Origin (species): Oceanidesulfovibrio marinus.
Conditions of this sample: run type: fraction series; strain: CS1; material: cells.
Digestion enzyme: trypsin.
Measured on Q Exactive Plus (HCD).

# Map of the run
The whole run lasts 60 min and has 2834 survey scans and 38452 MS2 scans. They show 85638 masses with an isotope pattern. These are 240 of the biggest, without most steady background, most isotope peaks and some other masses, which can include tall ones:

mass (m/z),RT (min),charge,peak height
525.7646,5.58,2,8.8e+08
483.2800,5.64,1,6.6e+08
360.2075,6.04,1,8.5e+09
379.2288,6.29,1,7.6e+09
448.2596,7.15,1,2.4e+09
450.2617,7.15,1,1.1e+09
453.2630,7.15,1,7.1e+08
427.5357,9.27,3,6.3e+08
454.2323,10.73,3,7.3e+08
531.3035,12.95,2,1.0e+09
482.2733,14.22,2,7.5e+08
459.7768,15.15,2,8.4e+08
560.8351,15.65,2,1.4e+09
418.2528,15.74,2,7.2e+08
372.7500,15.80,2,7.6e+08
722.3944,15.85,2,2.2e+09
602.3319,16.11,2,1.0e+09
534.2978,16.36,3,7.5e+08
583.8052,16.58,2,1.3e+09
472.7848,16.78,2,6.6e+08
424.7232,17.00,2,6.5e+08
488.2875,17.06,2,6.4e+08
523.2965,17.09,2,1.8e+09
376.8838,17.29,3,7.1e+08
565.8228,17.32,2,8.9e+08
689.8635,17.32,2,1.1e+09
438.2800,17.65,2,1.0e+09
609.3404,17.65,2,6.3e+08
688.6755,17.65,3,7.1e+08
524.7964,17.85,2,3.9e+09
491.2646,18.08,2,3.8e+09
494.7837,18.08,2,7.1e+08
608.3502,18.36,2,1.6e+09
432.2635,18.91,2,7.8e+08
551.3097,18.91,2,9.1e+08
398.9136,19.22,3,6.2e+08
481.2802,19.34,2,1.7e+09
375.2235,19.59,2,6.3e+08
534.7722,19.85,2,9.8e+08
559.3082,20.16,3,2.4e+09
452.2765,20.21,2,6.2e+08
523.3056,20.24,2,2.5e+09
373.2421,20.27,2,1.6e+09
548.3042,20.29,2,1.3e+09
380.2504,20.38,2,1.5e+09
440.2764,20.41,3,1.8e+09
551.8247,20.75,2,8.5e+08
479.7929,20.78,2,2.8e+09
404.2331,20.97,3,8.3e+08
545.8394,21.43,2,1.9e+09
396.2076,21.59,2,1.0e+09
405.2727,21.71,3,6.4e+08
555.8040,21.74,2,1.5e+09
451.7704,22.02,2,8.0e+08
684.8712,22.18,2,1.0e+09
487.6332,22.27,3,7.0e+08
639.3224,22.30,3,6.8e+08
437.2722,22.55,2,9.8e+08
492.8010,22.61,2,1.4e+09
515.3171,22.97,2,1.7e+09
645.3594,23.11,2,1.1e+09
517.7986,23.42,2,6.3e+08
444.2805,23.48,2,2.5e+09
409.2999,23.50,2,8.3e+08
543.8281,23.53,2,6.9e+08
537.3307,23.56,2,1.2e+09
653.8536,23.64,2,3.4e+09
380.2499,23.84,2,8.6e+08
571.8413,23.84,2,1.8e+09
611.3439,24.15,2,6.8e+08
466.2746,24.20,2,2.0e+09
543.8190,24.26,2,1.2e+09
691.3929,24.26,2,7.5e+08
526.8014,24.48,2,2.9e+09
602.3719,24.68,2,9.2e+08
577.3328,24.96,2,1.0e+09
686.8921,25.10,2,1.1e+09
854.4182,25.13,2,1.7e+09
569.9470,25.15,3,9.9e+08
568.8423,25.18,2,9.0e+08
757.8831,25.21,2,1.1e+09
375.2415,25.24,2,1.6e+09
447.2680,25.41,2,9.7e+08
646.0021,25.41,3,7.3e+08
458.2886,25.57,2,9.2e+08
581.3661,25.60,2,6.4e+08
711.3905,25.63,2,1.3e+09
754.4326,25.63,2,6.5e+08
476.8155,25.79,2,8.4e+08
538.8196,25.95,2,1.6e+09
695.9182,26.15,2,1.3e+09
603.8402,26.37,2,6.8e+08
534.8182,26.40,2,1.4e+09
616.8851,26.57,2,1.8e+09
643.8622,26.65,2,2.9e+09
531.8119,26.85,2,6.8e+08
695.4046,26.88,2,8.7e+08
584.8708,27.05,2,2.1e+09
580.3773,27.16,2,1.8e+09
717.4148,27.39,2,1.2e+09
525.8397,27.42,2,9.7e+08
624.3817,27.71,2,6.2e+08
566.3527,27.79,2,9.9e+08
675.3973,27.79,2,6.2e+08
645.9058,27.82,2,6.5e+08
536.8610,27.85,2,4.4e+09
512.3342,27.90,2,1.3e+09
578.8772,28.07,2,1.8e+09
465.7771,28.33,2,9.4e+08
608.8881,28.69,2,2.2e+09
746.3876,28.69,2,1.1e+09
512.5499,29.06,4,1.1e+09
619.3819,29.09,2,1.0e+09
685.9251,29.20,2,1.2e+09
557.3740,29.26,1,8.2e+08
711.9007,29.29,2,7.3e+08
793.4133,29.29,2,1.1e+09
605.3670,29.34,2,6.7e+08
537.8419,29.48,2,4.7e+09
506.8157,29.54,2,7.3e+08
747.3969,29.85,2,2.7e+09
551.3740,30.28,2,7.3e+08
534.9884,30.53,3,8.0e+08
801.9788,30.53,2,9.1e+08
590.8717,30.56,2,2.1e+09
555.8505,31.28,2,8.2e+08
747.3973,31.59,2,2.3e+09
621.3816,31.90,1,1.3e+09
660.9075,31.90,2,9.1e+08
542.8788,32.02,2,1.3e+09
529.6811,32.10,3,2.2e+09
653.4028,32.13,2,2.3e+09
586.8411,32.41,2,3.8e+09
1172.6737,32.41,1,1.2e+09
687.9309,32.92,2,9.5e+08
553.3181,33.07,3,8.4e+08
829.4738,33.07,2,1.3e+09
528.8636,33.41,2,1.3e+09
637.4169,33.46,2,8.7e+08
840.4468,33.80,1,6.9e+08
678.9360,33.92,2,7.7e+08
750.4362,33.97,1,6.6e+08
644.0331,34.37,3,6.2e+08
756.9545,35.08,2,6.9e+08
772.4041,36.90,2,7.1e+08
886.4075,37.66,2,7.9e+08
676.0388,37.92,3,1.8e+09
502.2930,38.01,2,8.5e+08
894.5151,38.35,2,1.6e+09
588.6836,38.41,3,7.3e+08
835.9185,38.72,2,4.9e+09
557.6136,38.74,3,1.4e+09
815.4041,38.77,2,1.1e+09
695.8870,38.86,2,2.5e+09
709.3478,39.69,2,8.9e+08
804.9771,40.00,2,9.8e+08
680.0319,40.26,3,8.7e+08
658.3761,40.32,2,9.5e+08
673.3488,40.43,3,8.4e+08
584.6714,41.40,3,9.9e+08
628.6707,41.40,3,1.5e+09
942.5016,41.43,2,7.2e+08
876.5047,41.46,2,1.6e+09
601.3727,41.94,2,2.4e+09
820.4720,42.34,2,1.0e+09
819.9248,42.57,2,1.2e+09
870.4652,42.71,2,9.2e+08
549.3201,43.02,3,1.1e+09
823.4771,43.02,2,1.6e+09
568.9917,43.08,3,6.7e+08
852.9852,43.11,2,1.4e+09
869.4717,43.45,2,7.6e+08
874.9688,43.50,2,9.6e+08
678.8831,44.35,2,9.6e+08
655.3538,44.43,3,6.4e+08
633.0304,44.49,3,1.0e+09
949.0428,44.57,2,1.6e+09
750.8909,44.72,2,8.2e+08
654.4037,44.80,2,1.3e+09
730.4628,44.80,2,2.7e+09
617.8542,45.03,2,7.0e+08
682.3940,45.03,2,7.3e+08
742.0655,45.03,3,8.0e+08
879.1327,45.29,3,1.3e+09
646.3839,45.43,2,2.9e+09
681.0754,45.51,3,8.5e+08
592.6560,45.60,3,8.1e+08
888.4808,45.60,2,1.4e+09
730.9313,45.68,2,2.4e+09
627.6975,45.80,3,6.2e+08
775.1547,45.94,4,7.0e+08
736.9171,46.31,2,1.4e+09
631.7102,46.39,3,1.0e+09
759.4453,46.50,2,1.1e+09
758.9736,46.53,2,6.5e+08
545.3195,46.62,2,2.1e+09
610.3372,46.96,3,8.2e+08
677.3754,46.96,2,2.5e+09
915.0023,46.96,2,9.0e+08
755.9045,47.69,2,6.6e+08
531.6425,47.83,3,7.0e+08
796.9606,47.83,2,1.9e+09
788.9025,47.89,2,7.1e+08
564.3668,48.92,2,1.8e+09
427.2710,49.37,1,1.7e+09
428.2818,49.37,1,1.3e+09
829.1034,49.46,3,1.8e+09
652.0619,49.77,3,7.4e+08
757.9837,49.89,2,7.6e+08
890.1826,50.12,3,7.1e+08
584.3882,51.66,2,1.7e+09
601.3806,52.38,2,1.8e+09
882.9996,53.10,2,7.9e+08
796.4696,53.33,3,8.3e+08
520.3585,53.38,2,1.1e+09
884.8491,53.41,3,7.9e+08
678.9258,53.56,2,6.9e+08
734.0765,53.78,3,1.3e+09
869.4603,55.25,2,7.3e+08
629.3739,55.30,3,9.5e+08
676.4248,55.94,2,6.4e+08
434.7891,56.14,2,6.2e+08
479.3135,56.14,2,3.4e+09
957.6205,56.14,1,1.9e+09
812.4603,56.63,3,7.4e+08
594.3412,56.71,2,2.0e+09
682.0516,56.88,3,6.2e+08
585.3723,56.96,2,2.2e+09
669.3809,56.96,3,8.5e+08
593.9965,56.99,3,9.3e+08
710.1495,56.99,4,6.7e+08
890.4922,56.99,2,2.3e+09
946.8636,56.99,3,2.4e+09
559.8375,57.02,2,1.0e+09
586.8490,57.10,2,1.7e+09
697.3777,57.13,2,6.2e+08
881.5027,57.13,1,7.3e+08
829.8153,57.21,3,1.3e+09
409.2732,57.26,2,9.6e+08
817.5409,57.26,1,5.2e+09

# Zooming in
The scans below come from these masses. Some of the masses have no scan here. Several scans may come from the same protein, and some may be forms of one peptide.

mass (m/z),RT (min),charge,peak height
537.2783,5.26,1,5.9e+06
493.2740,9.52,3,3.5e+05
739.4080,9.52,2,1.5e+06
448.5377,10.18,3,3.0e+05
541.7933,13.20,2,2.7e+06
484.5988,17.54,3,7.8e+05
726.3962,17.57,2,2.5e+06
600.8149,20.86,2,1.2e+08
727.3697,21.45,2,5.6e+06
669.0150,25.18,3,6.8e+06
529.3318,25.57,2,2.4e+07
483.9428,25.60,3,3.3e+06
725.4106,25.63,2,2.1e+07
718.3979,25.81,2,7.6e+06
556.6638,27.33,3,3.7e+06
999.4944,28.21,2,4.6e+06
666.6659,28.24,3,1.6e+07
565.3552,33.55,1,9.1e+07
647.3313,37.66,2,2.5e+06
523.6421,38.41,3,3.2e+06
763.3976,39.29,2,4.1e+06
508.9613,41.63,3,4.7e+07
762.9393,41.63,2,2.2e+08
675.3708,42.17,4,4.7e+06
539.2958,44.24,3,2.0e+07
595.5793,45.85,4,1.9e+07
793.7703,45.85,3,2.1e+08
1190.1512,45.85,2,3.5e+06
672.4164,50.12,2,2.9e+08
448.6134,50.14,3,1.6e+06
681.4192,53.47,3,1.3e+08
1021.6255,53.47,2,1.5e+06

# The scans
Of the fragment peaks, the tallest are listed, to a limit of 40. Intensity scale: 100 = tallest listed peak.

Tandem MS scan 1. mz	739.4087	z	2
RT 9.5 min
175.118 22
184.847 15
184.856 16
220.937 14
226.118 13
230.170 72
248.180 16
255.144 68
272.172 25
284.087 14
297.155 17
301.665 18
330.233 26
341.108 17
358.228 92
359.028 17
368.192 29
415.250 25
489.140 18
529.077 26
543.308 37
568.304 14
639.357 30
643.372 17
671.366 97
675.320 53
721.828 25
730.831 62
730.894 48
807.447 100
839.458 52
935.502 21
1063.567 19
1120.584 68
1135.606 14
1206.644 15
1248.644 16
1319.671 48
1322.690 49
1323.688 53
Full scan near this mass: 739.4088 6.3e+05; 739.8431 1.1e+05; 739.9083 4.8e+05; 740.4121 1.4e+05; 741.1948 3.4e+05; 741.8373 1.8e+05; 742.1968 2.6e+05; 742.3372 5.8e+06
Sequence: [TMT6plex]-QGGAQPAPQAAPR (99%)
From: Flagellar export chaperone FliS (fliS, A0A6P1ZKD5)
Ion assignments:
y1 +R: 175.12
y2 +P: 272.17
y6: 639.36
y8 +PA: 807.45
y9 +Q: 935.50
y11 +GA: 1063.57
y12 +G: 1120.58
b1 +[TMT6plex]-Q: 358.23
b2 +G: 415.25
b4 +GA: 543.31
b5 +Q: 671.37
b7 +PA: 839.46
b10 +PQA: 1135.61
b11 +A: 1206.64
y2-NH3: 255.14
a1: 330.23
a5: 643.37
p-NH3^2+: 730.89
internal-QP: 226.12
internal-AQP: 297.16
internal-AQPA: 368.19
whole tag: 230.17

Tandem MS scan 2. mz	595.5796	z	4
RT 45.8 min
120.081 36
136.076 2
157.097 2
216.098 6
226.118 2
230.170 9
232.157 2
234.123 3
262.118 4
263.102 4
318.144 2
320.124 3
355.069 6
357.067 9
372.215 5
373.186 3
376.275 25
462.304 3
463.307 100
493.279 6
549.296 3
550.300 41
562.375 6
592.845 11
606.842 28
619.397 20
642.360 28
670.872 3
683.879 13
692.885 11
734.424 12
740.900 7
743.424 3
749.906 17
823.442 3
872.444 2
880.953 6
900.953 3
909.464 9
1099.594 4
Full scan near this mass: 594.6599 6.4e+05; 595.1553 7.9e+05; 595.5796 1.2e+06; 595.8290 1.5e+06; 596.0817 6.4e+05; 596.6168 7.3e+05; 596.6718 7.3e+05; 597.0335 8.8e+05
Sequence: [TMT6plex]-RLEDLENIATNFDGVSK[TMT6plex] (99%)
From: Ribonuclease Y (rny, A0A6P1ZJR1)
Ion assignments:
y1 +K[TMT6plex]: 376.28
y2 +S: 463.31
y2^2+: 232.16
y3 +V: 562.38
y4 +G: 619.40
y5 +D: 734.42
b4: 743.42
b4^2+: 372.22
b6^2+ +LE: 493.28
b7 +N: 1099.59
b7^2+: 550.30
b8^2+ +I: 606.84
b9^2+ +A: 642.36
b10^2+ +T: 692.89
b11^2+ +N: 749.91
b12^2+ +F: 823.44
b13^2+ +D: 880.95
b14^2+ +G: 909.46
b10-H2O^2+: 683.88
b11-H2O^2+: 740.90
b13-NH3^2+: 872.44
b14-NH3^2+: 900.95
internal-GV: 157.10
internal-TN: 216.10
internal-NF-CO: 234.12
internal-NF: 262.12
internal-FD: 263.10
internal-FDG: 320.12
immonium F: 120.08
whole tag: 230.17

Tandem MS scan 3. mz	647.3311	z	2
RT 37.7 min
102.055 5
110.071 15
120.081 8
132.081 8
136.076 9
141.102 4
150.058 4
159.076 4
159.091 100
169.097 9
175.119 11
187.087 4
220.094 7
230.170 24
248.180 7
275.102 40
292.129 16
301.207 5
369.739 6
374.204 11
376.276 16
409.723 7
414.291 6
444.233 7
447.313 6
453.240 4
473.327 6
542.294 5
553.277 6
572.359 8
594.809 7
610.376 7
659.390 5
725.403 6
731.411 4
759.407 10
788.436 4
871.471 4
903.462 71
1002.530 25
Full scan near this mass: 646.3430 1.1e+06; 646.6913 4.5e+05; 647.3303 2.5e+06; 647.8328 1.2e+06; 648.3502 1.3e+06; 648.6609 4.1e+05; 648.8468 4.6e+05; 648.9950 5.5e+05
Sequence: [TMT6plex]-ALGTSEDVWS (99%)
From: IclR family transcriptional regulator (E8L03_00910, A0ABX6NAF1)
Ion assignments:
y2 +WS: 292.13
b1 +[TMT6plex]-A: 301.21
b2 +L: 414.29
b4 +GT: 572.36
b5 +S: 659.39
b6 +E: 788.44
b7 +D: 903.46
b8 +V: 1002.53
internal-GT: 159.08
immonium E: 102.06
immonium W: 159.09
whole tag: 230.17

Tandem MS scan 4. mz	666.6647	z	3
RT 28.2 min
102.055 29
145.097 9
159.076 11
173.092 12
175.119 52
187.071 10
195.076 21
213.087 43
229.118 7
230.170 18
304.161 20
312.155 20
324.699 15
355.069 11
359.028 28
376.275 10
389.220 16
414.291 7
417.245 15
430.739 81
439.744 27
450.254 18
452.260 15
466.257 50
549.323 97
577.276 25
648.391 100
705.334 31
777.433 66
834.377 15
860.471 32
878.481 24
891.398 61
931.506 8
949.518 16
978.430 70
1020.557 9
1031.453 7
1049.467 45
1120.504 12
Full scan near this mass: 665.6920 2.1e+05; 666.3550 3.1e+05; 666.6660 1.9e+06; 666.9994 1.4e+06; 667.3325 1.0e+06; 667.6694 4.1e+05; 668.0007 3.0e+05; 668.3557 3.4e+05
Sequence: [TMT6plex]-GYVVETAASGEQC[Carbamidomethyl]LER (99%)
From: DNA-binding transcriptional regulator NtrC (E8L03_12085, A0ABX6NGC6)
Ion assignments:
y1 +R: 175.12
y2 +E: 304.16
y3 +L: 417.25
y4 +C[Carbamidomethyl]: 577.28
y5 +Q: 705.33
y6 +E: 834.38
y7 +G: 891.40
y8 +S: 978.43
y9 +A: 1049.47
y10 +A: 1120.50
b2 +[TMT6plex]-GY: 450.25
b3 +V: 549.32
b4 +V: 648.39
b5 +E: 777.43
b6 +T: 878.48
b7 +A: 949.52
b8 +A: 1020.56
y9-H2O: 1031.45
b6-H2O: 860.47
b7-H2O: 931.51
internal-TA-CO: 145.10
internal-AS: 159.08
internal-TA: 173.09
internal-GE: 187.07
internal-VE: 229.12
immonium E: 102.06
whole tag: 230.17

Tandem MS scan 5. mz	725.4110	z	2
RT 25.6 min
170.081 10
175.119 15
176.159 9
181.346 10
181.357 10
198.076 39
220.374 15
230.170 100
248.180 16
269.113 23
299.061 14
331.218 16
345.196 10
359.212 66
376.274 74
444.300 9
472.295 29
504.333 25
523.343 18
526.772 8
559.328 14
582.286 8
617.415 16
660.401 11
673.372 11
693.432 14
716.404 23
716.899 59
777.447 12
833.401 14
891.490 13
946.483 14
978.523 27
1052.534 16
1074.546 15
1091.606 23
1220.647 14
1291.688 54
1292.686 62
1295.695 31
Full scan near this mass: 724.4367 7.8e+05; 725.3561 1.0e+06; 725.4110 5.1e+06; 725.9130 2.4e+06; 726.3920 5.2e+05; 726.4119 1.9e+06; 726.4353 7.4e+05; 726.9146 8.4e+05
Sequence: [TMT6plex]-ELSNC[Carbamidomethyl]LQK[TMT6plex] (99%)
From: DNA-binding transcriptional regulator NtrC (E8L03_12085, A0ABX6NGC6)
Ion assignments:
y1 +K[TMT6plex]: 376.27
y2 +Q: 504.33
y3 +L: 617.42
y4 +C[Carbamidomethyl]: 777.45
y5 +N: 891.49
y6 +S: 978.52
y7 +L: 1091.61
b1 +[TMT6plex]-E: 359.21
b2 +L: 472.30
b3 +S: 559.33
b4 +N: 673.37
b5 +C[Carbamidomethyl]: 833.40
b6 +L: 946.48
b7 +Q: 1074.55
a1: 331.22
a2: 444.30
p-H2O^2+: 716.40
p-NH3^2+: 716.90
whole tag: 230.17

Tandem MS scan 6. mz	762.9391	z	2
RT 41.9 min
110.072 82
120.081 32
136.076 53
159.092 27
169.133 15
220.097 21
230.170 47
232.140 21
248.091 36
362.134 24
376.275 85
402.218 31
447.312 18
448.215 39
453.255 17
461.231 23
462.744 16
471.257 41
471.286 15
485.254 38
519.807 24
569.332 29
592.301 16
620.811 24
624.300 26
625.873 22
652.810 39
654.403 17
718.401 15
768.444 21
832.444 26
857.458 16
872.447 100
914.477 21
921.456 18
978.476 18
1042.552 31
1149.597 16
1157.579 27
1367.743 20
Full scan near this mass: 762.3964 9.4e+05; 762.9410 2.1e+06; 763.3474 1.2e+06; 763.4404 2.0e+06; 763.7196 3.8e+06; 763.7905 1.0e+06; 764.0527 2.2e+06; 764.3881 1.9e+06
Sequence: [TMT6plex]-GDYVSGLLDK[TMT6plex] (60%) or other (40%)
From: Superoxide dismutase (E8L03_16435, A0ABX6NL54), if the peptide is right
Ion assignments:
y1 +K[TMT6plex]: 376.28
b2 +[TMT6plex]-GD: 402.22
b9: 1149.60
immonium Y: 136.08
whole tag: 230.17

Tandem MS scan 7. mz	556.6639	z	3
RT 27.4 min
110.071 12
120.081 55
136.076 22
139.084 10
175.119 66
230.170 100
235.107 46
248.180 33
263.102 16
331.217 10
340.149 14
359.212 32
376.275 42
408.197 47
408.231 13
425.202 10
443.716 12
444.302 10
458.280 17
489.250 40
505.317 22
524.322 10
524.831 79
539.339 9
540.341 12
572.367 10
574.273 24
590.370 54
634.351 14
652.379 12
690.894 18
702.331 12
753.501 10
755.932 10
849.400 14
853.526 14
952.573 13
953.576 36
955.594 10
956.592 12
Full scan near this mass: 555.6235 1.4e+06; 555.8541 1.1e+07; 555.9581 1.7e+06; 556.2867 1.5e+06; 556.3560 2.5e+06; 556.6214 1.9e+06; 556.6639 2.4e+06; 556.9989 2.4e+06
Sequence: [TMT6plex]-SGDLGRPNQLIIR (99%)
From: MBL fold metallo-hydrolase (DQK91_08175, A0A6P1ZHB3)
Ion assignments:
y1 +R: 175.12
y7: 853.53
y8^2+ +R: 505.32
y10^2+ +LG: 590.37
b3 +[TMT6plex]-SGD: 489.25
b6^2+ +LGR: 408.23
b10^2+: 634.35
b11^2+ +I: 690.89
whole tag: 230.17

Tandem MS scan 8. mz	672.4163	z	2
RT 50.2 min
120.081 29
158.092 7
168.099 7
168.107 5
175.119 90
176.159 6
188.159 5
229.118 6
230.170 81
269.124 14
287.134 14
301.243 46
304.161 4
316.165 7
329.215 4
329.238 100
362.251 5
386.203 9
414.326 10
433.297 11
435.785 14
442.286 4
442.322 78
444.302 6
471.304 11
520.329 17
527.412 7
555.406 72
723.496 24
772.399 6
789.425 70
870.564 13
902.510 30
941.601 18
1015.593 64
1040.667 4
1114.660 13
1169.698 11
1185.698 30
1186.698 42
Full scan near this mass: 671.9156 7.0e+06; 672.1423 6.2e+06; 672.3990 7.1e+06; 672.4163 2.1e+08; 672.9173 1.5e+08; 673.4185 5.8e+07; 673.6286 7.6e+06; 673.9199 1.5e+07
Sequence: [TMT6plex]-VIIPAFAVER (99%)
From: MBL fold metallo-hydrolase (DQK91_08175, A0A6P1ZHB3)
Ion assignments:
y1 +R: 175.12
y2 +E: 304.16
y7: 789.43
y8 +I: 902.51
y9 +I: 1015.59
b1 +[TMT6plex]-V: 329.24
b2 +I: 442.32
b3 +I: 555.41
b5 +PA: 723.50
b6 +F: 870.56
b7 +A: 941.60
b8 +V: 1040.67
y1-NH3: 158.09
y2-NH3: 287.13
y3-NH3: 386.20
y7-NH3: 772.40
a1: 301.24
a2: 414.33
a3: 527.41
internal-VE: 229.12
internal-PAF: 316.17
immonium F: 120.08
whole tag: 230.17

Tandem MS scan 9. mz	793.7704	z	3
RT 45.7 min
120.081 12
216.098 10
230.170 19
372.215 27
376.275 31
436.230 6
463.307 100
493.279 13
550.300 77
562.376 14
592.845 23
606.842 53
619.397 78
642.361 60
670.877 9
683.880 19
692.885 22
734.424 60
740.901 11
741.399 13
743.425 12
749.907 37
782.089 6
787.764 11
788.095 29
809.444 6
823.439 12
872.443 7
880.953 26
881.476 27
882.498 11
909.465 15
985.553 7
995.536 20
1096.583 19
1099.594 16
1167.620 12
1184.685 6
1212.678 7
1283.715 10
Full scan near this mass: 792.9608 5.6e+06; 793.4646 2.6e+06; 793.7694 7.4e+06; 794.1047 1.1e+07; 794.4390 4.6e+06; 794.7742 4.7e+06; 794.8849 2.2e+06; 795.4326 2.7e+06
Same neutral mass as scan 2, at another charge and at about the same time. Recurring here: scan 2's b12^2+, b13^2+, b14^2+, y1, y2, y3, y4 and y5.
Sequence: [TMT6plex]-RLEDLENIATNFDGVSK[TMT6plex] (99%)
From: Ribonuclease Y (rny, A0A6P1ZJR1)
Ion assignments:
y1 +K[TMT6plex]: 376.28
y2 +S: 463.31
y3 +V: 562.38
y4 +G: 619.40
y5 +D: 734.42
y7 +NF: 995.54
y8 +T: 1096.58
y9 +A: 1167.62
b4: 743.43
b4^2+: 372.22
b6 +LE: 985.55
b6^2+: 493.28
b7 +N: 1099.59
b7^2+: 550.30
b8 +I: 1212.68
b8^2+: 606.84
b9 +A: 1283.72
b9^2+: 642.36
b10^2+ +T: 692.89
b11^2+ +N: 749.91
b12^2+ +F: 823.44
b13^2+ +D: 880.95
b14^2+ +G: 909.47
b10-H2O^2+: 683.88
b11-H2O^2+: 740.90
b11-NH3^2+: 741.40
b13-NH3^2+: 872.44
a8: 1184.69
p-H2O^3+: 787.76
p-NH3^3+: 788.10
internal-TN: 216.10
immonium F: 120.08
whole tag: 230.17

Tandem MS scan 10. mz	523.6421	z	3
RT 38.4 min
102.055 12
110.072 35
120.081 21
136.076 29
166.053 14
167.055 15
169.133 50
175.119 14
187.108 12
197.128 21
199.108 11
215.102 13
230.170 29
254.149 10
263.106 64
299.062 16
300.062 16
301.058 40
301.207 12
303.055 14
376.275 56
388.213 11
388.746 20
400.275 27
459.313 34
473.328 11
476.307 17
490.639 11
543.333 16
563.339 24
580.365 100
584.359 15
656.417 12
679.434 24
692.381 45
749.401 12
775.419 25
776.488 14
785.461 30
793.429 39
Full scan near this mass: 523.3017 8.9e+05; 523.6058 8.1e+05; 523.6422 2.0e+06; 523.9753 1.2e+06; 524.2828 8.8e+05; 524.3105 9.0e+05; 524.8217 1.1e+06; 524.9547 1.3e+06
Sequence: [TMT6plex]-AVYETPVGFK[TMT6plex] (99%)
From: Alpha-D-glucose phosphate-specific phosphoglucomutase (E8L03_07770, A0ABX6NGV3)
Ion assignments:
y1 +K[TMT6plex]: 376.28
y3 +GF: 580.37
y4 +V: 679.43
y5 +P: 776.49
y5^2+: 388.75
b1 +[TMT6plex]-A: 301.21
b2 +V: 400.28
b3 +Y: 563.34
b4 +E: 692.38
b5 +T: 793.43
b5-H2O: 775.42
internal-PV-CO: 169.13
internal-PV: 197.13
internal-TP: 199.11
internal-PVG: 254.15
immonium E: 102.06
immonium F: 120.08
immonium Y: 136.08
whole tag: 230.17

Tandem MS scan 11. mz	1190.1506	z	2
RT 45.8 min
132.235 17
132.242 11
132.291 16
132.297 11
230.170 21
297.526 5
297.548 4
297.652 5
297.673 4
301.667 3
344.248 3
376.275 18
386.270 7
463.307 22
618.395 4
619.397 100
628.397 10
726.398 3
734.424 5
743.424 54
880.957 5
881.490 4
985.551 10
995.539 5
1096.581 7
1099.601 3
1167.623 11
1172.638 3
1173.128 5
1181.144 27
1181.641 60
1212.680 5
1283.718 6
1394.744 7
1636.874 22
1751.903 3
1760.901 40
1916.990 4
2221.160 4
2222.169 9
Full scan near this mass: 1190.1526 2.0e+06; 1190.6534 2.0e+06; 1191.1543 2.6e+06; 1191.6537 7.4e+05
Same neutral mass as scan 2, at another charge and at about the same time. Recurring here: scan 2's b4, b7, b13^2+, y1, y2, y4 and y5.
Sequence: [TMT6plex]-RLEDLENIATNFDGVSK[TMT6plex] (99%)
From: Ribonuclease Y (rny, A0A6P1ZJR1)
Ion assignments:
y1 +K[TMT6plex]: 376.28
y2 +S: 463.31
y4 +GV: 619.40
y5 +D: 734.42
y6 +F: 881.49
y7 +N: 995.54
y8 +T: 1096.58
y9 +A: 1167.62
y11 +NI: 1394.74
y13 +LE: 1636.87
y14 +D: 1751.90
b1 +[TMT6plex]-R: 386.27
b3 +LE: 628.40
b4 +D: 743.42
b6 +LE: 985.55
b7 +N: 1099.60
b8 +I: 1212.68
b9 +A: 1283.72
b13: 1760.90
b13^2+: 880.96
b15 +GV: 1916.99
b4-NH3: 726.40
p-H2O^2+: 1181.14
p-NH3^2+: 1181.64
whole tag: 230.17

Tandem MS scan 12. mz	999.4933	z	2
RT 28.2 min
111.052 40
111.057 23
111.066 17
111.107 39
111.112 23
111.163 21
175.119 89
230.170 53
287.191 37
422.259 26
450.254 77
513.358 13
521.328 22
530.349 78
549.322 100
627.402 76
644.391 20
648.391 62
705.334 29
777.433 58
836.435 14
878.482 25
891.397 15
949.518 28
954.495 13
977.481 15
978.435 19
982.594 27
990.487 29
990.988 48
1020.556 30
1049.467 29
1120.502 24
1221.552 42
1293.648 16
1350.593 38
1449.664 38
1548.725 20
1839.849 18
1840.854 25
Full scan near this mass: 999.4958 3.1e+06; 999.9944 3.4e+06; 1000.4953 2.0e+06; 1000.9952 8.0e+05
Same neutral mass as scan 4, in a different charge state and at about the same time. Recurring here: that scan's b7, b8, y1, y5, y7, y8, y9 and y10.
Sequence: [TMT6plex]-GYVVETAASGEQC[Carbamidomethyl]LER (99%)
From: DNA-binding transcriptional regulator NtrC (E8L03_12085, A0ABX6NGC6)
Ion assignments:
y1 +R: 175.12
y5: 705.33
y7 +GE: 891.40
y8 +S: 978.44
y9 +A: 1049.47
y10 +A: 1120.50
y11 +T: 1221.55
y12 +E: 1350.59
y13 +V: 1449.66
y14 +V: 1548.73
b1 +[TMT6plex]-G: 287.19
b2 +Y: 450.25
b3 +V: 549.32
b4 +V: 648.39
b5 +E: 777.43
b6 +T: 878.48
b7 +A: 949.52
b8 +A: 1020.56
b11 +SGE: 1293.65
a2: 422.26
a3: 521.33
p-H2O^2+: 990.49
p-NH3^2+: 990.99
whole tag: 230.17

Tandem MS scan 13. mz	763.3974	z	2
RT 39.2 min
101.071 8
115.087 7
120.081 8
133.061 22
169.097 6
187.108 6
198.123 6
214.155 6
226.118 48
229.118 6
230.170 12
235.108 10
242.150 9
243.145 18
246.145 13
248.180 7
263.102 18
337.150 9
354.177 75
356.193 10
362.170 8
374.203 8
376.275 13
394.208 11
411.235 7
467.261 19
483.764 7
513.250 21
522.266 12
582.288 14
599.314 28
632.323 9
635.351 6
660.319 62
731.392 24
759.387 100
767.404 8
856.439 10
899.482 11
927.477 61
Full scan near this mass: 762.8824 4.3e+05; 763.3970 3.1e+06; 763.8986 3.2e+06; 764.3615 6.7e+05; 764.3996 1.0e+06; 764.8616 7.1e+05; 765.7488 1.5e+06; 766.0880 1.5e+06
Sequence: no peptide assigned

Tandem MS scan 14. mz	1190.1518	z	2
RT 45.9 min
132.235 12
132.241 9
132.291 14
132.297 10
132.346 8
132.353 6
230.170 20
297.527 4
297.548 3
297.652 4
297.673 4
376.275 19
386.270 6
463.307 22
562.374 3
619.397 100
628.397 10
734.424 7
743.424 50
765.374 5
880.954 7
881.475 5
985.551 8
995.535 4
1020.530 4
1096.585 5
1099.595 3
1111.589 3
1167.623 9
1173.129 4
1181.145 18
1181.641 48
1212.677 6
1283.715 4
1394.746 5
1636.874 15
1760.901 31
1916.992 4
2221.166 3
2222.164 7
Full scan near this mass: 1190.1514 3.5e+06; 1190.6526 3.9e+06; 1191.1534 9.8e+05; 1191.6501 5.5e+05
Same neutral mass as scan 2, in a different charge state and at about the same time. Recurring here: that scan's b4, b7, b13^2+, y1, y2, y3, y4 and y5.
Sequence: [TMT6plex]-RLEDLENIATNFDGVSK[TMT6plex] (99%)
From: Ribonuclease Y (rny, A0A6P1ZJR1)
Ion assignments:
y1 +K[TMT6plex]: 376.28
y2 +S: 463.31
y3 +V: 562.37
y4 +G: 619.40
y5 +D: 734.42
y7 +NF: 995.54
y8 +T: 1096.59
y9 +A: 1167.62
y11 +NI: 1394.75
y13 +LE: 1636.87
b1 +[TMT6plex]-R: 386.27
b3 +LE: 628.40
b4 +D: 743.42
b6 +LE: 985.55
b7 +N: 1099.60
b8 +I: 1212.68
b9 +A: 1283.72
b13: 1760.90
b13^2+: 880.95
b15 +GV: 1916.99
p-H2O^2+: 1181.15
p-NH3^2+: 1181.64
whole tag: 230.17

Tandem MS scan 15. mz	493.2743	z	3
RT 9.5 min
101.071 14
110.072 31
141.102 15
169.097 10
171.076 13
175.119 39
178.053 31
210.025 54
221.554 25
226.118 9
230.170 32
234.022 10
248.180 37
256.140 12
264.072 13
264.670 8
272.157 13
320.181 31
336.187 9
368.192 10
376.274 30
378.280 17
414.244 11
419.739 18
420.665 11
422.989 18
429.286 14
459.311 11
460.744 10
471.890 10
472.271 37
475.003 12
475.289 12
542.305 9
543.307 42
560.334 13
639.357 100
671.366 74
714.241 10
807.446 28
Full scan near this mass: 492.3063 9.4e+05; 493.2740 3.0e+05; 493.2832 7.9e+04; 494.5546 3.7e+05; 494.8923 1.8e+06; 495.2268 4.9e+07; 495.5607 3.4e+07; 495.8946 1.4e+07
Same neutral mass as scan 1, in a different charge state and at about the same time. Recurring here: that scan's b4, b5, y1, y6 and y8.
Sequence: [TMT6plex]-QGGAQPAPQAAPR (99%)
From: Flagellar export chaperone FliS (fliS, A0A6P1ZKD5)
Ion assignments:
y1 +R: 175.12
y4 +AAP: 414.24
y5 +Q: 542.31
y6 +P: 639.36
y6^2+: 320.18
y8 +PA: 807.45
y10^3+ +AQ: 336.19
b3 +[TMT6plex]-QGG: 472.27
b4 +A: 543.31
b5 +Q: 671.37
internal-PA-CO: 141.10
internal-PA: 169.10
internal-QP: 226.12
internal-AQPA: 368.19
immonium Q: 101.07
whole tag: 230.17

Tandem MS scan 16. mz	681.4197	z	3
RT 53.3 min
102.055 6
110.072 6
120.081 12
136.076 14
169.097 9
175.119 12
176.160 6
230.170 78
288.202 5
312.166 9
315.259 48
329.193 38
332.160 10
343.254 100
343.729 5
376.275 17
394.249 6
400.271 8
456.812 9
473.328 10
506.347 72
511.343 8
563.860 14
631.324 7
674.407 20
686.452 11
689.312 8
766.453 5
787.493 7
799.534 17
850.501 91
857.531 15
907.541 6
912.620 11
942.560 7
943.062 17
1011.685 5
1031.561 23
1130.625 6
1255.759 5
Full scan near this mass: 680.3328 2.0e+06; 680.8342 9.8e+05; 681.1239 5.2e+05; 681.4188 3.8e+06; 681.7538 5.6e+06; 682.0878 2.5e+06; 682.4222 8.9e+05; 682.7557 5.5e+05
Sequence: [TMT6plex]-IPAYLEDVILK[TMT6plex]PGR (99%)
From: MBL fold metallo-hydrolase (DQK91_08175, A0A6P1ZHB3)
Ion assignments:
y1 +R: 175.12
y3 +PG: 329.19
y4 +K[TMT6plex]: 686.45
y4^2+: 343.73
y5 +L: 799.53
y5^2+: 400.27
y6 +I: 912.62
y6^2+: 456.81
y7 +V: 1011.69
y7^2+: 506.35
y8^2+ +D: 563.86
y9 +E: 1255.76
y11^2+ +YL: 766.45
y13^2+ +PA: 850.50
b1 +[TMT6plex]-I: 343.25
b3 +PA: 511.34
b4 +Y: 674.41
b5 +L: 787.49
b7 +ED: 1031.56
b8 +V: 1130.63
b11^2+ +ILK[TMT6plex]: 857.53
y3-NH3: 312.17
a1: 315.26
internal-PA: 169.10
internal-PAY: 332.16
internal-PAYLED: 689.31
immonium E: 102.06
immonium Y: 136.08
whole tag: 230.17

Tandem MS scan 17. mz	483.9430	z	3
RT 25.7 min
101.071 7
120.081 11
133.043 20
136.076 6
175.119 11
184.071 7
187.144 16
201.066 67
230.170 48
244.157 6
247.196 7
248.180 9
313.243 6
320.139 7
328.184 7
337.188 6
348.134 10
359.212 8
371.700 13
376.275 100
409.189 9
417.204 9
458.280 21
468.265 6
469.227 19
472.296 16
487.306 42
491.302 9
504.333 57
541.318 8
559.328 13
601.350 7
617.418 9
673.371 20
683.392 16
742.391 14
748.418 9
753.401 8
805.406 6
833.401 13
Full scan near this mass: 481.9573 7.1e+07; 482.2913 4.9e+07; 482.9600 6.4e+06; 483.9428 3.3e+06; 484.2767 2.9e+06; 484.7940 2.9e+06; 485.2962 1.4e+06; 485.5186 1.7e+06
The same neutral mass as scan 5, at another charge and at about the same time. Recurring here: that scan's b1, b2, b3, b4, b5, y1, y2 and y3.
Sequence: [TMT6plex]-ELSNC[Carbamidomethyl]LQK[TMT6plex] (99%)
From: DNA-binding transcriptional regulator NtrC (E8L03_12085, A0ABX6NGC6)
Ion assignments:
y1 +K[TMT6plex]: 376.28
y2 +Q: 504.33
y3 +L: 617.42
b1 +[TMT6plex]-E: 359.21
b2 +L: 472.30
b3 +S: 559.33
b4 +N: 673.37
b5 +C[Carbamidomethyl]: 833.40
y2-NH3: 487.31
y2-NH3^2+: 244.16
b3-H2O: 541.32
a5: 805.41
immonium Q: 101.07
immonium C(cam): 133.04
whole tag: 230.17

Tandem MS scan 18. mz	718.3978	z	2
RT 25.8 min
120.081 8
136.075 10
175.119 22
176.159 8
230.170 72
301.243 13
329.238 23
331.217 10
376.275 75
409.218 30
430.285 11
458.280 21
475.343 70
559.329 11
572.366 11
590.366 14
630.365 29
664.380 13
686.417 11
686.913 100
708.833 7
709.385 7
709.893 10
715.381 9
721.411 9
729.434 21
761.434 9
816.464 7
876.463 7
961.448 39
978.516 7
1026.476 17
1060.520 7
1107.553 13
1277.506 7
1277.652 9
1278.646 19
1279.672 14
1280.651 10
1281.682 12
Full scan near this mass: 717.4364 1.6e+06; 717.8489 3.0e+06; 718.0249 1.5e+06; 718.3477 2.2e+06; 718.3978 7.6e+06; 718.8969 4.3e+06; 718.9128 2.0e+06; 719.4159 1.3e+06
Sequence: [TMT6plex]-VEQEMDVK[TMT6plex] (99%)
From: Ribonuclease Y (rny, A0A6P1ZJR1)
Ion assignments:
y1 +K[TMT6plex]: 376.28
y2 +V: 475.34
y3 +D: 590.37
y4 +M: 721.41
y6 +QE: 978.52
y7 +E: 1107.55
b1 +[TMT6plex]-V: 329.24
b2 +E: 458.28
b4 +QE: 715.38
b6 +MD: 961.45
b7 +V: 1060.52
a1: 301.24
a2: 430.29
p-H2O^2+: 709.39
whole tag: 230.17
p-H2O^2+ isotope: 709.89
Likely interfering peptide: [TMT6plex]-SLEAVSC[Carbamidomethyl]NDADGNDVK[TMT6plex] (3+), giving b3 559.33, b4 630.37, b5 729.43, y5 761.43, b6 816.46, y6 876.46

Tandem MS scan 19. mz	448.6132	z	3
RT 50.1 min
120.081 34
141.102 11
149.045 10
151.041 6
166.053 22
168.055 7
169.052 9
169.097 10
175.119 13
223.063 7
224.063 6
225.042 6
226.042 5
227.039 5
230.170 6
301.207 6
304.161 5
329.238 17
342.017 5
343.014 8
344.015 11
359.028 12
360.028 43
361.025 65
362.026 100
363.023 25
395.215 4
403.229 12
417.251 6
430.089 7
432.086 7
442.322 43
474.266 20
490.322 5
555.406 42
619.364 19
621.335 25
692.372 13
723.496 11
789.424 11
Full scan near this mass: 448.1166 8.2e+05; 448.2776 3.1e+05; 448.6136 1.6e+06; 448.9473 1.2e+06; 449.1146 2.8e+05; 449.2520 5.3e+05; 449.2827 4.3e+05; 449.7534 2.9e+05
Same neutral mass as scan 8, in a different charge state and at about the same time. Shared peaks include scan 8's b1, b2, b3, b5, y1, y2 and y7.
Sequence: [TMT6plex]-VIIPAFAVER (99%)
From: MBL fold metallo-hydrolase (DQK91_08175, A0A6P1ZHB3)
Ion assignments:
y1 +R: 175.12
y2 +E: 304.16
y3 +V: 403.23
y4 +A: 474.27
y5 +F: 621.34
y6 +A: 692.37
y7 +P: 789.42
y7^2+: 395.22
b1 +[TMT6plex]-V: 329.24
b2 +I: 442.32
b3 +I: 555.41
b5 +PA: 723.50
immonium F: 120.08
whole tag: 230.17

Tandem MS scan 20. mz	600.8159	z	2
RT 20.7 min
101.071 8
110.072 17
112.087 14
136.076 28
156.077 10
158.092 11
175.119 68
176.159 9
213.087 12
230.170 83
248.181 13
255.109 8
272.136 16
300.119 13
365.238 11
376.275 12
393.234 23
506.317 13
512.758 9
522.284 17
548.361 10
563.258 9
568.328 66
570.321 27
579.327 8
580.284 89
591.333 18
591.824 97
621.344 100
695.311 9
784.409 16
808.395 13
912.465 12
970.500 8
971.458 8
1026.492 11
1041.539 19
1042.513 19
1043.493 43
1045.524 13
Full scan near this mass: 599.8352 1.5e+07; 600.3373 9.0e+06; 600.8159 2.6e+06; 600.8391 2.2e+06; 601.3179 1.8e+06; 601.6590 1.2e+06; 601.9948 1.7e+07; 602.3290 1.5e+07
Sequence: [TMT6plex]-YLDYQNR (99%)
From: Superoxide dismutase (E8L03_16435, A0ABX6NL54)
Ion assignments:
y1 +R: 175.12
y4 +YQN: 580.28
y5 +D: 695.31
y6 +L: 808.40
b1 +[TMT6plex]-Y: 393.23
b2 +L: 506.32
b3 +D: 621.34
b4 +Y: 784.41
b5 +Q: 912.47
y1-NH3: 158.09
y2-NH3: 272.14
y4-NH3: 563.26
a1: 365.24
immonium Q: 101.07
immonium R-NH3: 112.09
immonium Y: 136.08
whole tag: 230.17

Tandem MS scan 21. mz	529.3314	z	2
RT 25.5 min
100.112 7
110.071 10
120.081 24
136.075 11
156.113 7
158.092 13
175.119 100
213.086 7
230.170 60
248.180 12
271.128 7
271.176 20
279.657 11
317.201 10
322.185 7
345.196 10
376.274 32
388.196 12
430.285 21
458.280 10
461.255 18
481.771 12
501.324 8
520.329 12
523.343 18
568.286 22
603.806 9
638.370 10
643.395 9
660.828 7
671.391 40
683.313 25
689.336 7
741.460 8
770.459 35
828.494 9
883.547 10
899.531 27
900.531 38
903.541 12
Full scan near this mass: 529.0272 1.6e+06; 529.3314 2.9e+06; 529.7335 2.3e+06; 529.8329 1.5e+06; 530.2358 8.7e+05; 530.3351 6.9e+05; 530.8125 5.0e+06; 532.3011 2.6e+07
Sequence: [TMT6plex]-SGSPIVLR (99%)
From: Protein-disulfide reductase (DQK91_11705, A0A6P1ZIP4)
Ion assignments:
y1 +R: 175.12
y7: 741.46
b1 +[TMT6plex]-S: 317.20
b3 +GS: 461.26
b5 +PI: 671.39
b6 +V: 770.46
b7 +L: 883.55
y1-NH3: 158.09
y2-NH3: 271.18
a5: 643.40
p-H2O^2+: 520.33
whole tag: 230.17

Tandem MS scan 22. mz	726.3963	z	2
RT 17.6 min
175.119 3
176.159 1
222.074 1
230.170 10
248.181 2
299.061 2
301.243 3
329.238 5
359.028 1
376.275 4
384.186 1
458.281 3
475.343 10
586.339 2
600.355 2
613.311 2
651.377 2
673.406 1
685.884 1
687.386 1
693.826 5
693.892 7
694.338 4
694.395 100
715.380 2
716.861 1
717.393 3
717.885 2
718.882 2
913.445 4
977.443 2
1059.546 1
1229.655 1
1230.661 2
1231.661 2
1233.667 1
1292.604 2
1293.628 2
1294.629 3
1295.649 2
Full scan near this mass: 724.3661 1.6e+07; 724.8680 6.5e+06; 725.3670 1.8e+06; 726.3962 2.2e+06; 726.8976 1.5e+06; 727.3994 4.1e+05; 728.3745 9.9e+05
Relative to scan 18, this peptide measures about 16.00 Da heavier. Recurring here: scan 18's b1, b2, b4, y1 and y2. Shifted by that mass: scan 18's b6 to 977.44.
Sequence: [TMT6plex]-VEQEM[Oxidation]DVK[TMT6plex] (99%)
From: Ribonuclease Y (rny, A0A6P1ZJR1)
Ion assignments:
y1 +K[TMT6plex]: 376.28
y2 +V: 475.34
b1 +[TMT6plex]-V: 329.24
b2 +E: 458.28
b3 +Q: 586.34
b4 +E: 715.38
b6 +M[Oxidation]D: 977.44
y4-CH4SO: 673.41
y7-CH4SO: 1059.55
b6-CH4SO: 913.45
a1: 301.24
a4: 687.39
p-CH4SO^2+: 694.40
p-H2O^2+: 717.39
p-NH3^2+: 717.89
whole tag: 230.17

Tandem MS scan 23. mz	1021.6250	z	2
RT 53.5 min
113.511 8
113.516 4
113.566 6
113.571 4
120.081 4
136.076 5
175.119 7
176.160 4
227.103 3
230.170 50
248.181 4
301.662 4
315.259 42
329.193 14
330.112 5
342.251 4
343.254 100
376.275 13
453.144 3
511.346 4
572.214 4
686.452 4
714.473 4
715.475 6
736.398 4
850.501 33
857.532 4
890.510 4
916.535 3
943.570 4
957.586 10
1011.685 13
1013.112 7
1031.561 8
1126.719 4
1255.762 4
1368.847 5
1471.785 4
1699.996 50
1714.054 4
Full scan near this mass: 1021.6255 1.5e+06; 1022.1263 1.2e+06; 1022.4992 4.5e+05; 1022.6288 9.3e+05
The same neutral mass as scan 16, at another charge and at about the same time. Recurring here: that scan's b7, b11^2+, y1, y3, y4, y7, y9 and y13^2+.
Sequence: [TMT6plex]-IPAYLEDVILK[TMT6plex]PGR (99%)
From: MBL fold metallo-hydrolase (DQK91_08175, A0A6P1ZHB3)
Ion assignments:
y1 +R: 175.12
y3 +PG: 329.19
y4 +K[TMT6plex]: 686.45
y7 +VIL: 1011.69
y8 +D: 1126.72
y9 +E: 1255.76
y10 +L: 1368.85
y13 +PAY: 1700.00
y13^2+: 850.50
b1 +[TMT6plex]-I: 343.25
b3 +PA: 511.35
b6 +YLE: 916.54
b7 +D: 1031.56
b11: 1714.05
b11^2+: 857.53
a1: 315.26
p-NH3^2+: 1013.11
immonium Y: 136.08
whole tag: 230.17

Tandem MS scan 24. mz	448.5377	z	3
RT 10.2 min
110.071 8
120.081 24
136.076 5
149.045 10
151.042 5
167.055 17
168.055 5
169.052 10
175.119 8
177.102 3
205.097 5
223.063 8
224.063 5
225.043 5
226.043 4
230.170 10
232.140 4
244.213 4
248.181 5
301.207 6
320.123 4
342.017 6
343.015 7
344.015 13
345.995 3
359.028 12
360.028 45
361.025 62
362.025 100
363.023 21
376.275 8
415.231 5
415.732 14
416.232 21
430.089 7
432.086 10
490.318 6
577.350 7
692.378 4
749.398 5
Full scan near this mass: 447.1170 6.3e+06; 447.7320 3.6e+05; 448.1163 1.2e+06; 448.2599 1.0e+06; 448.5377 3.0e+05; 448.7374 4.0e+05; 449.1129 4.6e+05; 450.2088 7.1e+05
Sequence: no reliable match

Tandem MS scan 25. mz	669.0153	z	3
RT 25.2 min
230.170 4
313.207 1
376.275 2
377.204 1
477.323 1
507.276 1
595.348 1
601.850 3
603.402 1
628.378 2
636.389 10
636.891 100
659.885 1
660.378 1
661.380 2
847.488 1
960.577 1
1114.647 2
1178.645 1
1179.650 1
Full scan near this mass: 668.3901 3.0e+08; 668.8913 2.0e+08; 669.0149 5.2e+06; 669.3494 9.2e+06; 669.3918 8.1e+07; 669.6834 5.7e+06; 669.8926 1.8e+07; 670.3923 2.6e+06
Sequence: [TMT6plex]-YNPPN[Deamidated]GGPADTDVTK[TMT6plex] (55%) or other (45%)
From: Alpha-D-glucose phosphate-specific phosphoglucomutase (E8L03_07770, A0ABX6NGV3), if the peptide is right
Ion assignments:
y1 +K[TMT6plex]: 376.28
y2 +T: 477.32
b2 +[TMT6plex]-YN: 507.28
whole tag: 230.17

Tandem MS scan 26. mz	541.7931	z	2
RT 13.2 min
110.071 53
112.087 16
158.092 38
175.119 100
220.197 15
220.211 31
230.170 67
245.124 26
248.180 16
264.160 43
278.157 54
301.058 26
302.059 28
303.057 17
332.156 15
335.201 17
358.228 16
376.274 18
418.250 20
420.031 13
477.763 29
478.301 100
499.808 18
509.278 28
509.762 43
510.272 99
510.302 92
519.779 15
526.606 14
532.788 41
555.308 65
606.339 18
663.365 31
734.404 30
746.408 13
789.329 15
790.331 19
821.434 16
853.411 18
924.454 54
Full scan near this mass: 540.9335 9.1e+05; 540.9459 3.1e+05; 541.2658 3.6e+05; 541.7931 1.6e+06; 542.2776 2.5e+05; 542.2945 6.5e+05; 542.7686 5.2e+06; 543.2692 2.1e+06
Sequence: [TMT6plex]-GAFTGASSR (99%)
From: DNA-binding transcriptional regulator NtrC (E8L03_12085, A0ABX6NGC6)
Ion assignments:
y1 +R: 175.12
b2 +[TMT6plex]-GA: 358.23
b4 +FT: 606.34
b5 +G: 663.37
b6 +A: 734.40
b7 +S: 821.43
y1-NH3: 158.09
y2-NH3: 245.12
y3-NH3: 332.16
p-H2O^2+: 532.79
immonium R-NH3: 112.09
whole tag: 230.17

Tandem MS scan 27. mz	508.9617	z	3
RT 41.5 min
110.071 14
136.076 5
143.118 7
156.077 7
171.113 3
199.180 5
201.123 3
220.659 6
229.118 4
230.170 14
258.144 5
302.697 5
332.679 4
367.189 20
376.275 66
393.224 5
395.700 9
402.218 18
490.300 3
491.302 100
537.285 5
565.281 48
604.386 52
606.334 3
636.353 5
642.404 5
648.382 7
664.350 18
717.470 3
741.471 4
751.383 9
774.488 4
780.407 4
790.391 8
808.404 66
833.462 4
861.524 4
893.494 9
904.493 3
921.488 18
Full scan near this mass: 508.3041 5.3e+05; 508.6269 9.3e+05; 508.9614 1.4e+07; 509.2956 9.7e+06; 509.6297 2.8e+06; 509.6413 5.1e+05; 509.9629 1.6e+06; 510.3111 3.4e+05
Sequence: [TMT6plex]-GDYVSGLLDK[TMT6plex] (99%)
From: Superoxide dismutase (E8L03_16435, A0ABX6NL54)
Ion assignments:
y1 +K[TMT6plex]: 376.28
y2 +D: 491.30
y3 +L: 604.39
y3^2+: 302.70
y4 +L: 717.47
y5 +G: 774.49
y6 +S: 861.52
b2 +[TMT6plex]-GD: 402.22
b3 +Y: 565.28
b4 +V: 664.35
b5 +S: 751.38
b6 +G: 808.40
b7 +L: 921.49
b6-H2O: 790.39
a3: 537.29
a4: 636.35
a6: 780.41
a7: 893.49
internal-GL-CO: 143.12
internal-GL: 171.11
internal-LD-CO: 201.12
internal-LD: 229.12
internal-SGL: 258.14
immonium Y: 136.08
whole tag: 230.17

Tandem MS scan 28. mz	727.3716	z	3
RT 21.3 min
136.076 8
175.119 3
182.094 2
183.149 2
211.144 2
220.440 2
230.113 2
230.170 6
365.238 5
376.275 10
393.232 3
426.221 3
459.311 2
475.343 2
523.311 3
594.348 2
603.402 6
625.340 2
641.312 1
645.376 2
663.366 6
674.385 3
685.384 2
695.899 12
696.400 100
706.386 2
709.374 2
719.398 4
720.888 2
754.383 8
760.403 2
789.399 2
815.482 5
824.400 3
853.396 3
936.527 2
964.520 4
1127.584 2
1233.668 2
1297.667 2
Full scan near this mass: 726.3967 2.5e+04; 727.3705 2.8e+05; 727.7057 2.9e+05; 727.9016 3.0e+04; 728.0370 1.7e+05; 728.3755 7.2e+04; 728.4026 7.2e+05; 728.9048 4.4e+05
Sequence: RGNTPVEPLYTQDDAM[Oxidation]K[TMT6plex] (90%)
From: MBL fold metallo-hydrolase (DQK91_08175, A0A6P1ZHB3)
Ion assignments:
y1 +K[TMT6plex]: 376.28
y2 +M[Oxidation]: 523.31
y3 +A: 594.35
y4 +D: 709.37
y5 +D: 824.40
b6: 625.34
b7 +E: 754.38
b8^2+ +P: 426.22
b9 +L: 964.52
b10 +Y: 1127.58
y2-CH4SO: 459.31
y4-CH4SO: 645.38
y5-CH4SO: 760.40
a9: 936.53
immonium Y: 136.08
whole tag: 230.17

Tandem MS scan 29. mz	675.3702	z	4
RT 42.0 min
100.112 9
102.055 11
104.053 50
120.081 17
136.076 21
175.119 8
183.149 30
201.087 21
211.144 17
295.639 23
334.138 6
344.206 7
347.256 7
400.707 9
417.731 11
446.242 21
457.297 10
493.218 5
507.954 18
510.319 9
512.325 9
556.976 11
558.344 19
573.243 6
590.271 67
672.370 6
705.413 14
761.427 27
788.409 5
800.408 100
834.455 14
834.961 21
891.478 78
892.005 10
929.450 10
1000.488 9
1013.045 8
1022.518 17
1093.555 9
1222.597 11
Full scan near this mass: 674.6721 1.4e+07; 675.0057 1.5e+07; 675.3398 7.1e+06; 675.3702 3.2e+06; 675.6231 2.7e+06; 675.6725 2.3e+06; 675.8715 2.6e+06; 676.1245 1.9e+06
Sequence: [TMT6plex]-K[TMT6plex]PDAFNPDLIVPVYHEETR (35%) or other (65%)
From: Protein-disulfide reductase (DQK91_11705, A0A6P1ZIP4), if the peptide is right
Ion assignments:
y1 +R: 175.12
b8^2+: 672.37
immonium E: 102.06
immonium F: 120.08
immonium Y: 136.08
Likely interfering peptide: [TMT6plex]-NITFEGMAEPLPSC[Carbamidomethyl]AR (3+), giving b2 457.30, y4 493.22, b3 558.34, y5 590.27, b4 705.41, y7 800.41, b5 834.46, b6 891.48, y8 929.45, y9 1000.49, b7 1022.52, b8 1093.56, b9 1222.60

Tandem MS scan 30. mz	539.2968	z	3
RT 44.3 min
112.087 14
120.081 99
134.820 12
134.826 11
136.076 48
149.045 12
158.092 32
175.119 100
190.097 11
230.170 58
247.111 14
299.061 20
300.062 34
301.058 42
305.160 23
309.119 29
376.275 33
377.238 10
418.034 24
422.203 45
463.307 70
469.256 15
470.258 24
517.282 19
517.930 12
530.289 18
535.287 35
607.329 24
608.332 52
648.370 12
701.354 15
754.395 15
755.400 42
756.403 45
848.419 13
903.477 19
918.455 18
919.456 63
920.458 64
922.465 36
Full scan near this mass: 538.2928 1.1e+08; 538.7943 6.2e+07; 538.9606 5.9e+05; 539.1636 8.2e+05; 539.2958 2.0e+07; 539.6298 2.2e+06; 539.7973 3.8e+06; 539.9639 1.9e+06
Sequence: not identified

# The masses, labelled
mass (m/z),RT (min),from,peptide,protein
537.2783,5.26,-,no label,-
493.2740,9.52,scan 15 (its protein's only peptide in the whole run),[TMT6plex]-QGGAQPAPQAAPR,fliS (rests on one peptide)
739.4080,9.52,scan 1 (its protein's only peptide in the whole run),[TMT6plex]-QGGAQPAPQAAPR,fliS (rests on one peptide)
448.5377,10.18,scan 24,no label,-
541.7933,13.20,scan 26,[TMT6plex]-GAFTGASSR,DNA-binding transcriptional regulator NtrC (A0ABX6NGC6)
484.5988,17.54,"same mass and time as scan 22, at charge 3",[TMT6plex]-VEQEM[Oxidation]DVK[TMT6plex],rny
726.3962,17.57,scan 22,[TMT6plex]-VEQEM[Oxidation]DVK[TMT6plex],rny
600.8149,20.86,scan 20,[TMT6plex]-YLDYQNR,Superoxide dismutase (A0ABX6NL54)
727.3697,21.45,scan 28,RGNTPVEPLYTQDDAM[Oxidation]K[TMT6plex],MBL fold metallo-hydrolase (A0A6P1ZHB3)
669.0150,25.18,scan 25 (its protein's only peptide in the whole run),[TMT6plex]-YNPPN[Deamidated]GGPADTDVTK[TMT6plex] (uncertain),"Alpha-D-glucose phosphate-specific phosphoglucomutase (A0ABX6NGV3), if the peptide is right (rests on one peptide)"
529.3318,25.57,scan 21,[TMT6plex]-SGSPIVLR,Protein-disulfide reductase (A0A6P1ZIP4)
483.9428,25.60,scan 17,[TMT6plex]-ELSNC[Carbamidomethyl]LQK[TMT6plex],DNA-binding transcriptional regulator NtrC (A0ABX6NGC6)
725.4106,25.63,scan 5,[TMT6plex]-ELSNC[Carbamidomethyl]LQK[TMT6plex],DNA-binding transcriptional regulator NtrC (A0ABX6NGC6)
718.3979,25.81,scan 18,[TMT6plex]-VEQEMDVK[TMT6plex],rny
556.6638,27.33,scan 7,[TMT6plex]-SGDLGRPNQLIIR,MBL fold metallo-hydrolase (A0A6P1ZHB3)
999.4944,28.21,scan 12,[TMT6plex]-GYVVETAASGEQC[Carbamidomethyl]LER,DNA-binding transcriptional regulator NtrC (A0ABX6NGC6)
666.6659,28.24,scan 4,[TMT6plex]-GYVVETAASGEQC[Carbamidomethyl]LER,DNA-binding transcriptional regulator NtrC (A0ABX6NGC6)
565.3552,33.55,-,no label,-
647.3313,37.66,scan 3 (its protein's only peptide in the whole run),[TMT6plex]-ALGTSEDVWS,IclR family transcriptional regulator (A0ABX6NAF1) (rests on one peptide)
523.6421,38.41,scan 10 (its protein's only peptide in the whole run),[TMT6plex]-AVYETPVGFK[TMT6plex],Alpha-D-glucose phosphate-specific phosphoglucomutase (A0ABX6NGV3) (rests on one peptide)
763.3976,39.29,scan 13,no label,-
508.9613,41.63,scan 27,[TMT6plex]-GDYVSGLLDK[TMT6plex],Superoxide dismutase (A0ABX6NL54)
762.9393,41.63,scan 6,[TMT6plex]-GDYVSGLLDK[TMT6plex] (uncertain),"Superoxide dismutase (A0ABX6NL54), if the peptide is right"
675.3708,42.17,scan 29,[TMT6plex]-K[TMT6plex]PDAFNPDLIVPVYHEETR (only a guess),"Protein-disulfide reductase (A0A6P1ZIP4), if the peptide is right"
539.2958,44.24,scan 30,no label,-
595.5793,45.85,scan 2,[TMT6plex]-RLEDLENIATNFDGVSK[TMT6plex],rny
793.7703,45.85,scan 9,[TMT6plex]-RLEDLENIATNFDGVSK[TMT6plex],rny
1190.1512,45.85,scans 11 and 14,[TMT6plex]-RLEDLENIATNFDGVSK[TMT6plex],rny
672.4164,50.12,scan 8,[TMT6plex]-VIIPAFAVER,MBL fold metallo-hydrolase (A0A6P1ZHB3)
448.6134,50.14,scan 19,[TMT6plex]-VIIPAFAVER,MBL fold metallo-hydrolase (A0A6P1ZHB3)
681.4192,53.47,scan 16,[TMT6plex]-IPAYLEDVILK[TMT6plex]PGR,MBL fold metallo-hydrolase (A0A6P1ZHB3)
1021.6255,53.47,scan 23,[TMT6plex]-IPAYLEDVILK[TMT6plex]PGR,MBL fold metallo-hydrolase (A0A6P1ZHB3)

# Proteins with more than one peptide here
- Scans 2, 9, 11, 14, 18 and 22: 2 peptides of Ribonuclease Y (rny, A0A6P1ZJR1). These scans cover residues 291-298 and 444-460 of its 520 residues.
- Scans 4, 5, 12, 17 and 26: 3 peptides of DNA-binding transcriptional regulator NtrC (E8L03_12085, A0ABX6NGC6). These scans cover residues 25-40, 216-224 and 360-367 of its 477 residues.
- Scans 7, 8, 16, 19, 23 and 28: 4 peptides of MBL fold metallo-hydrolase (DQK91_08175, A0A6P1ZHB3). These scans cover residues 117-133, 192-204, 253-262 and 465-478 of its 545 residues.
- Scans 20 and 27: 2 peptides of Superoxide dismutase (E8L03_16435, A0ABX6NL54). These scans cover residues 208-214 and 216-225 of its 239 residues. Scan 6 may belong here too.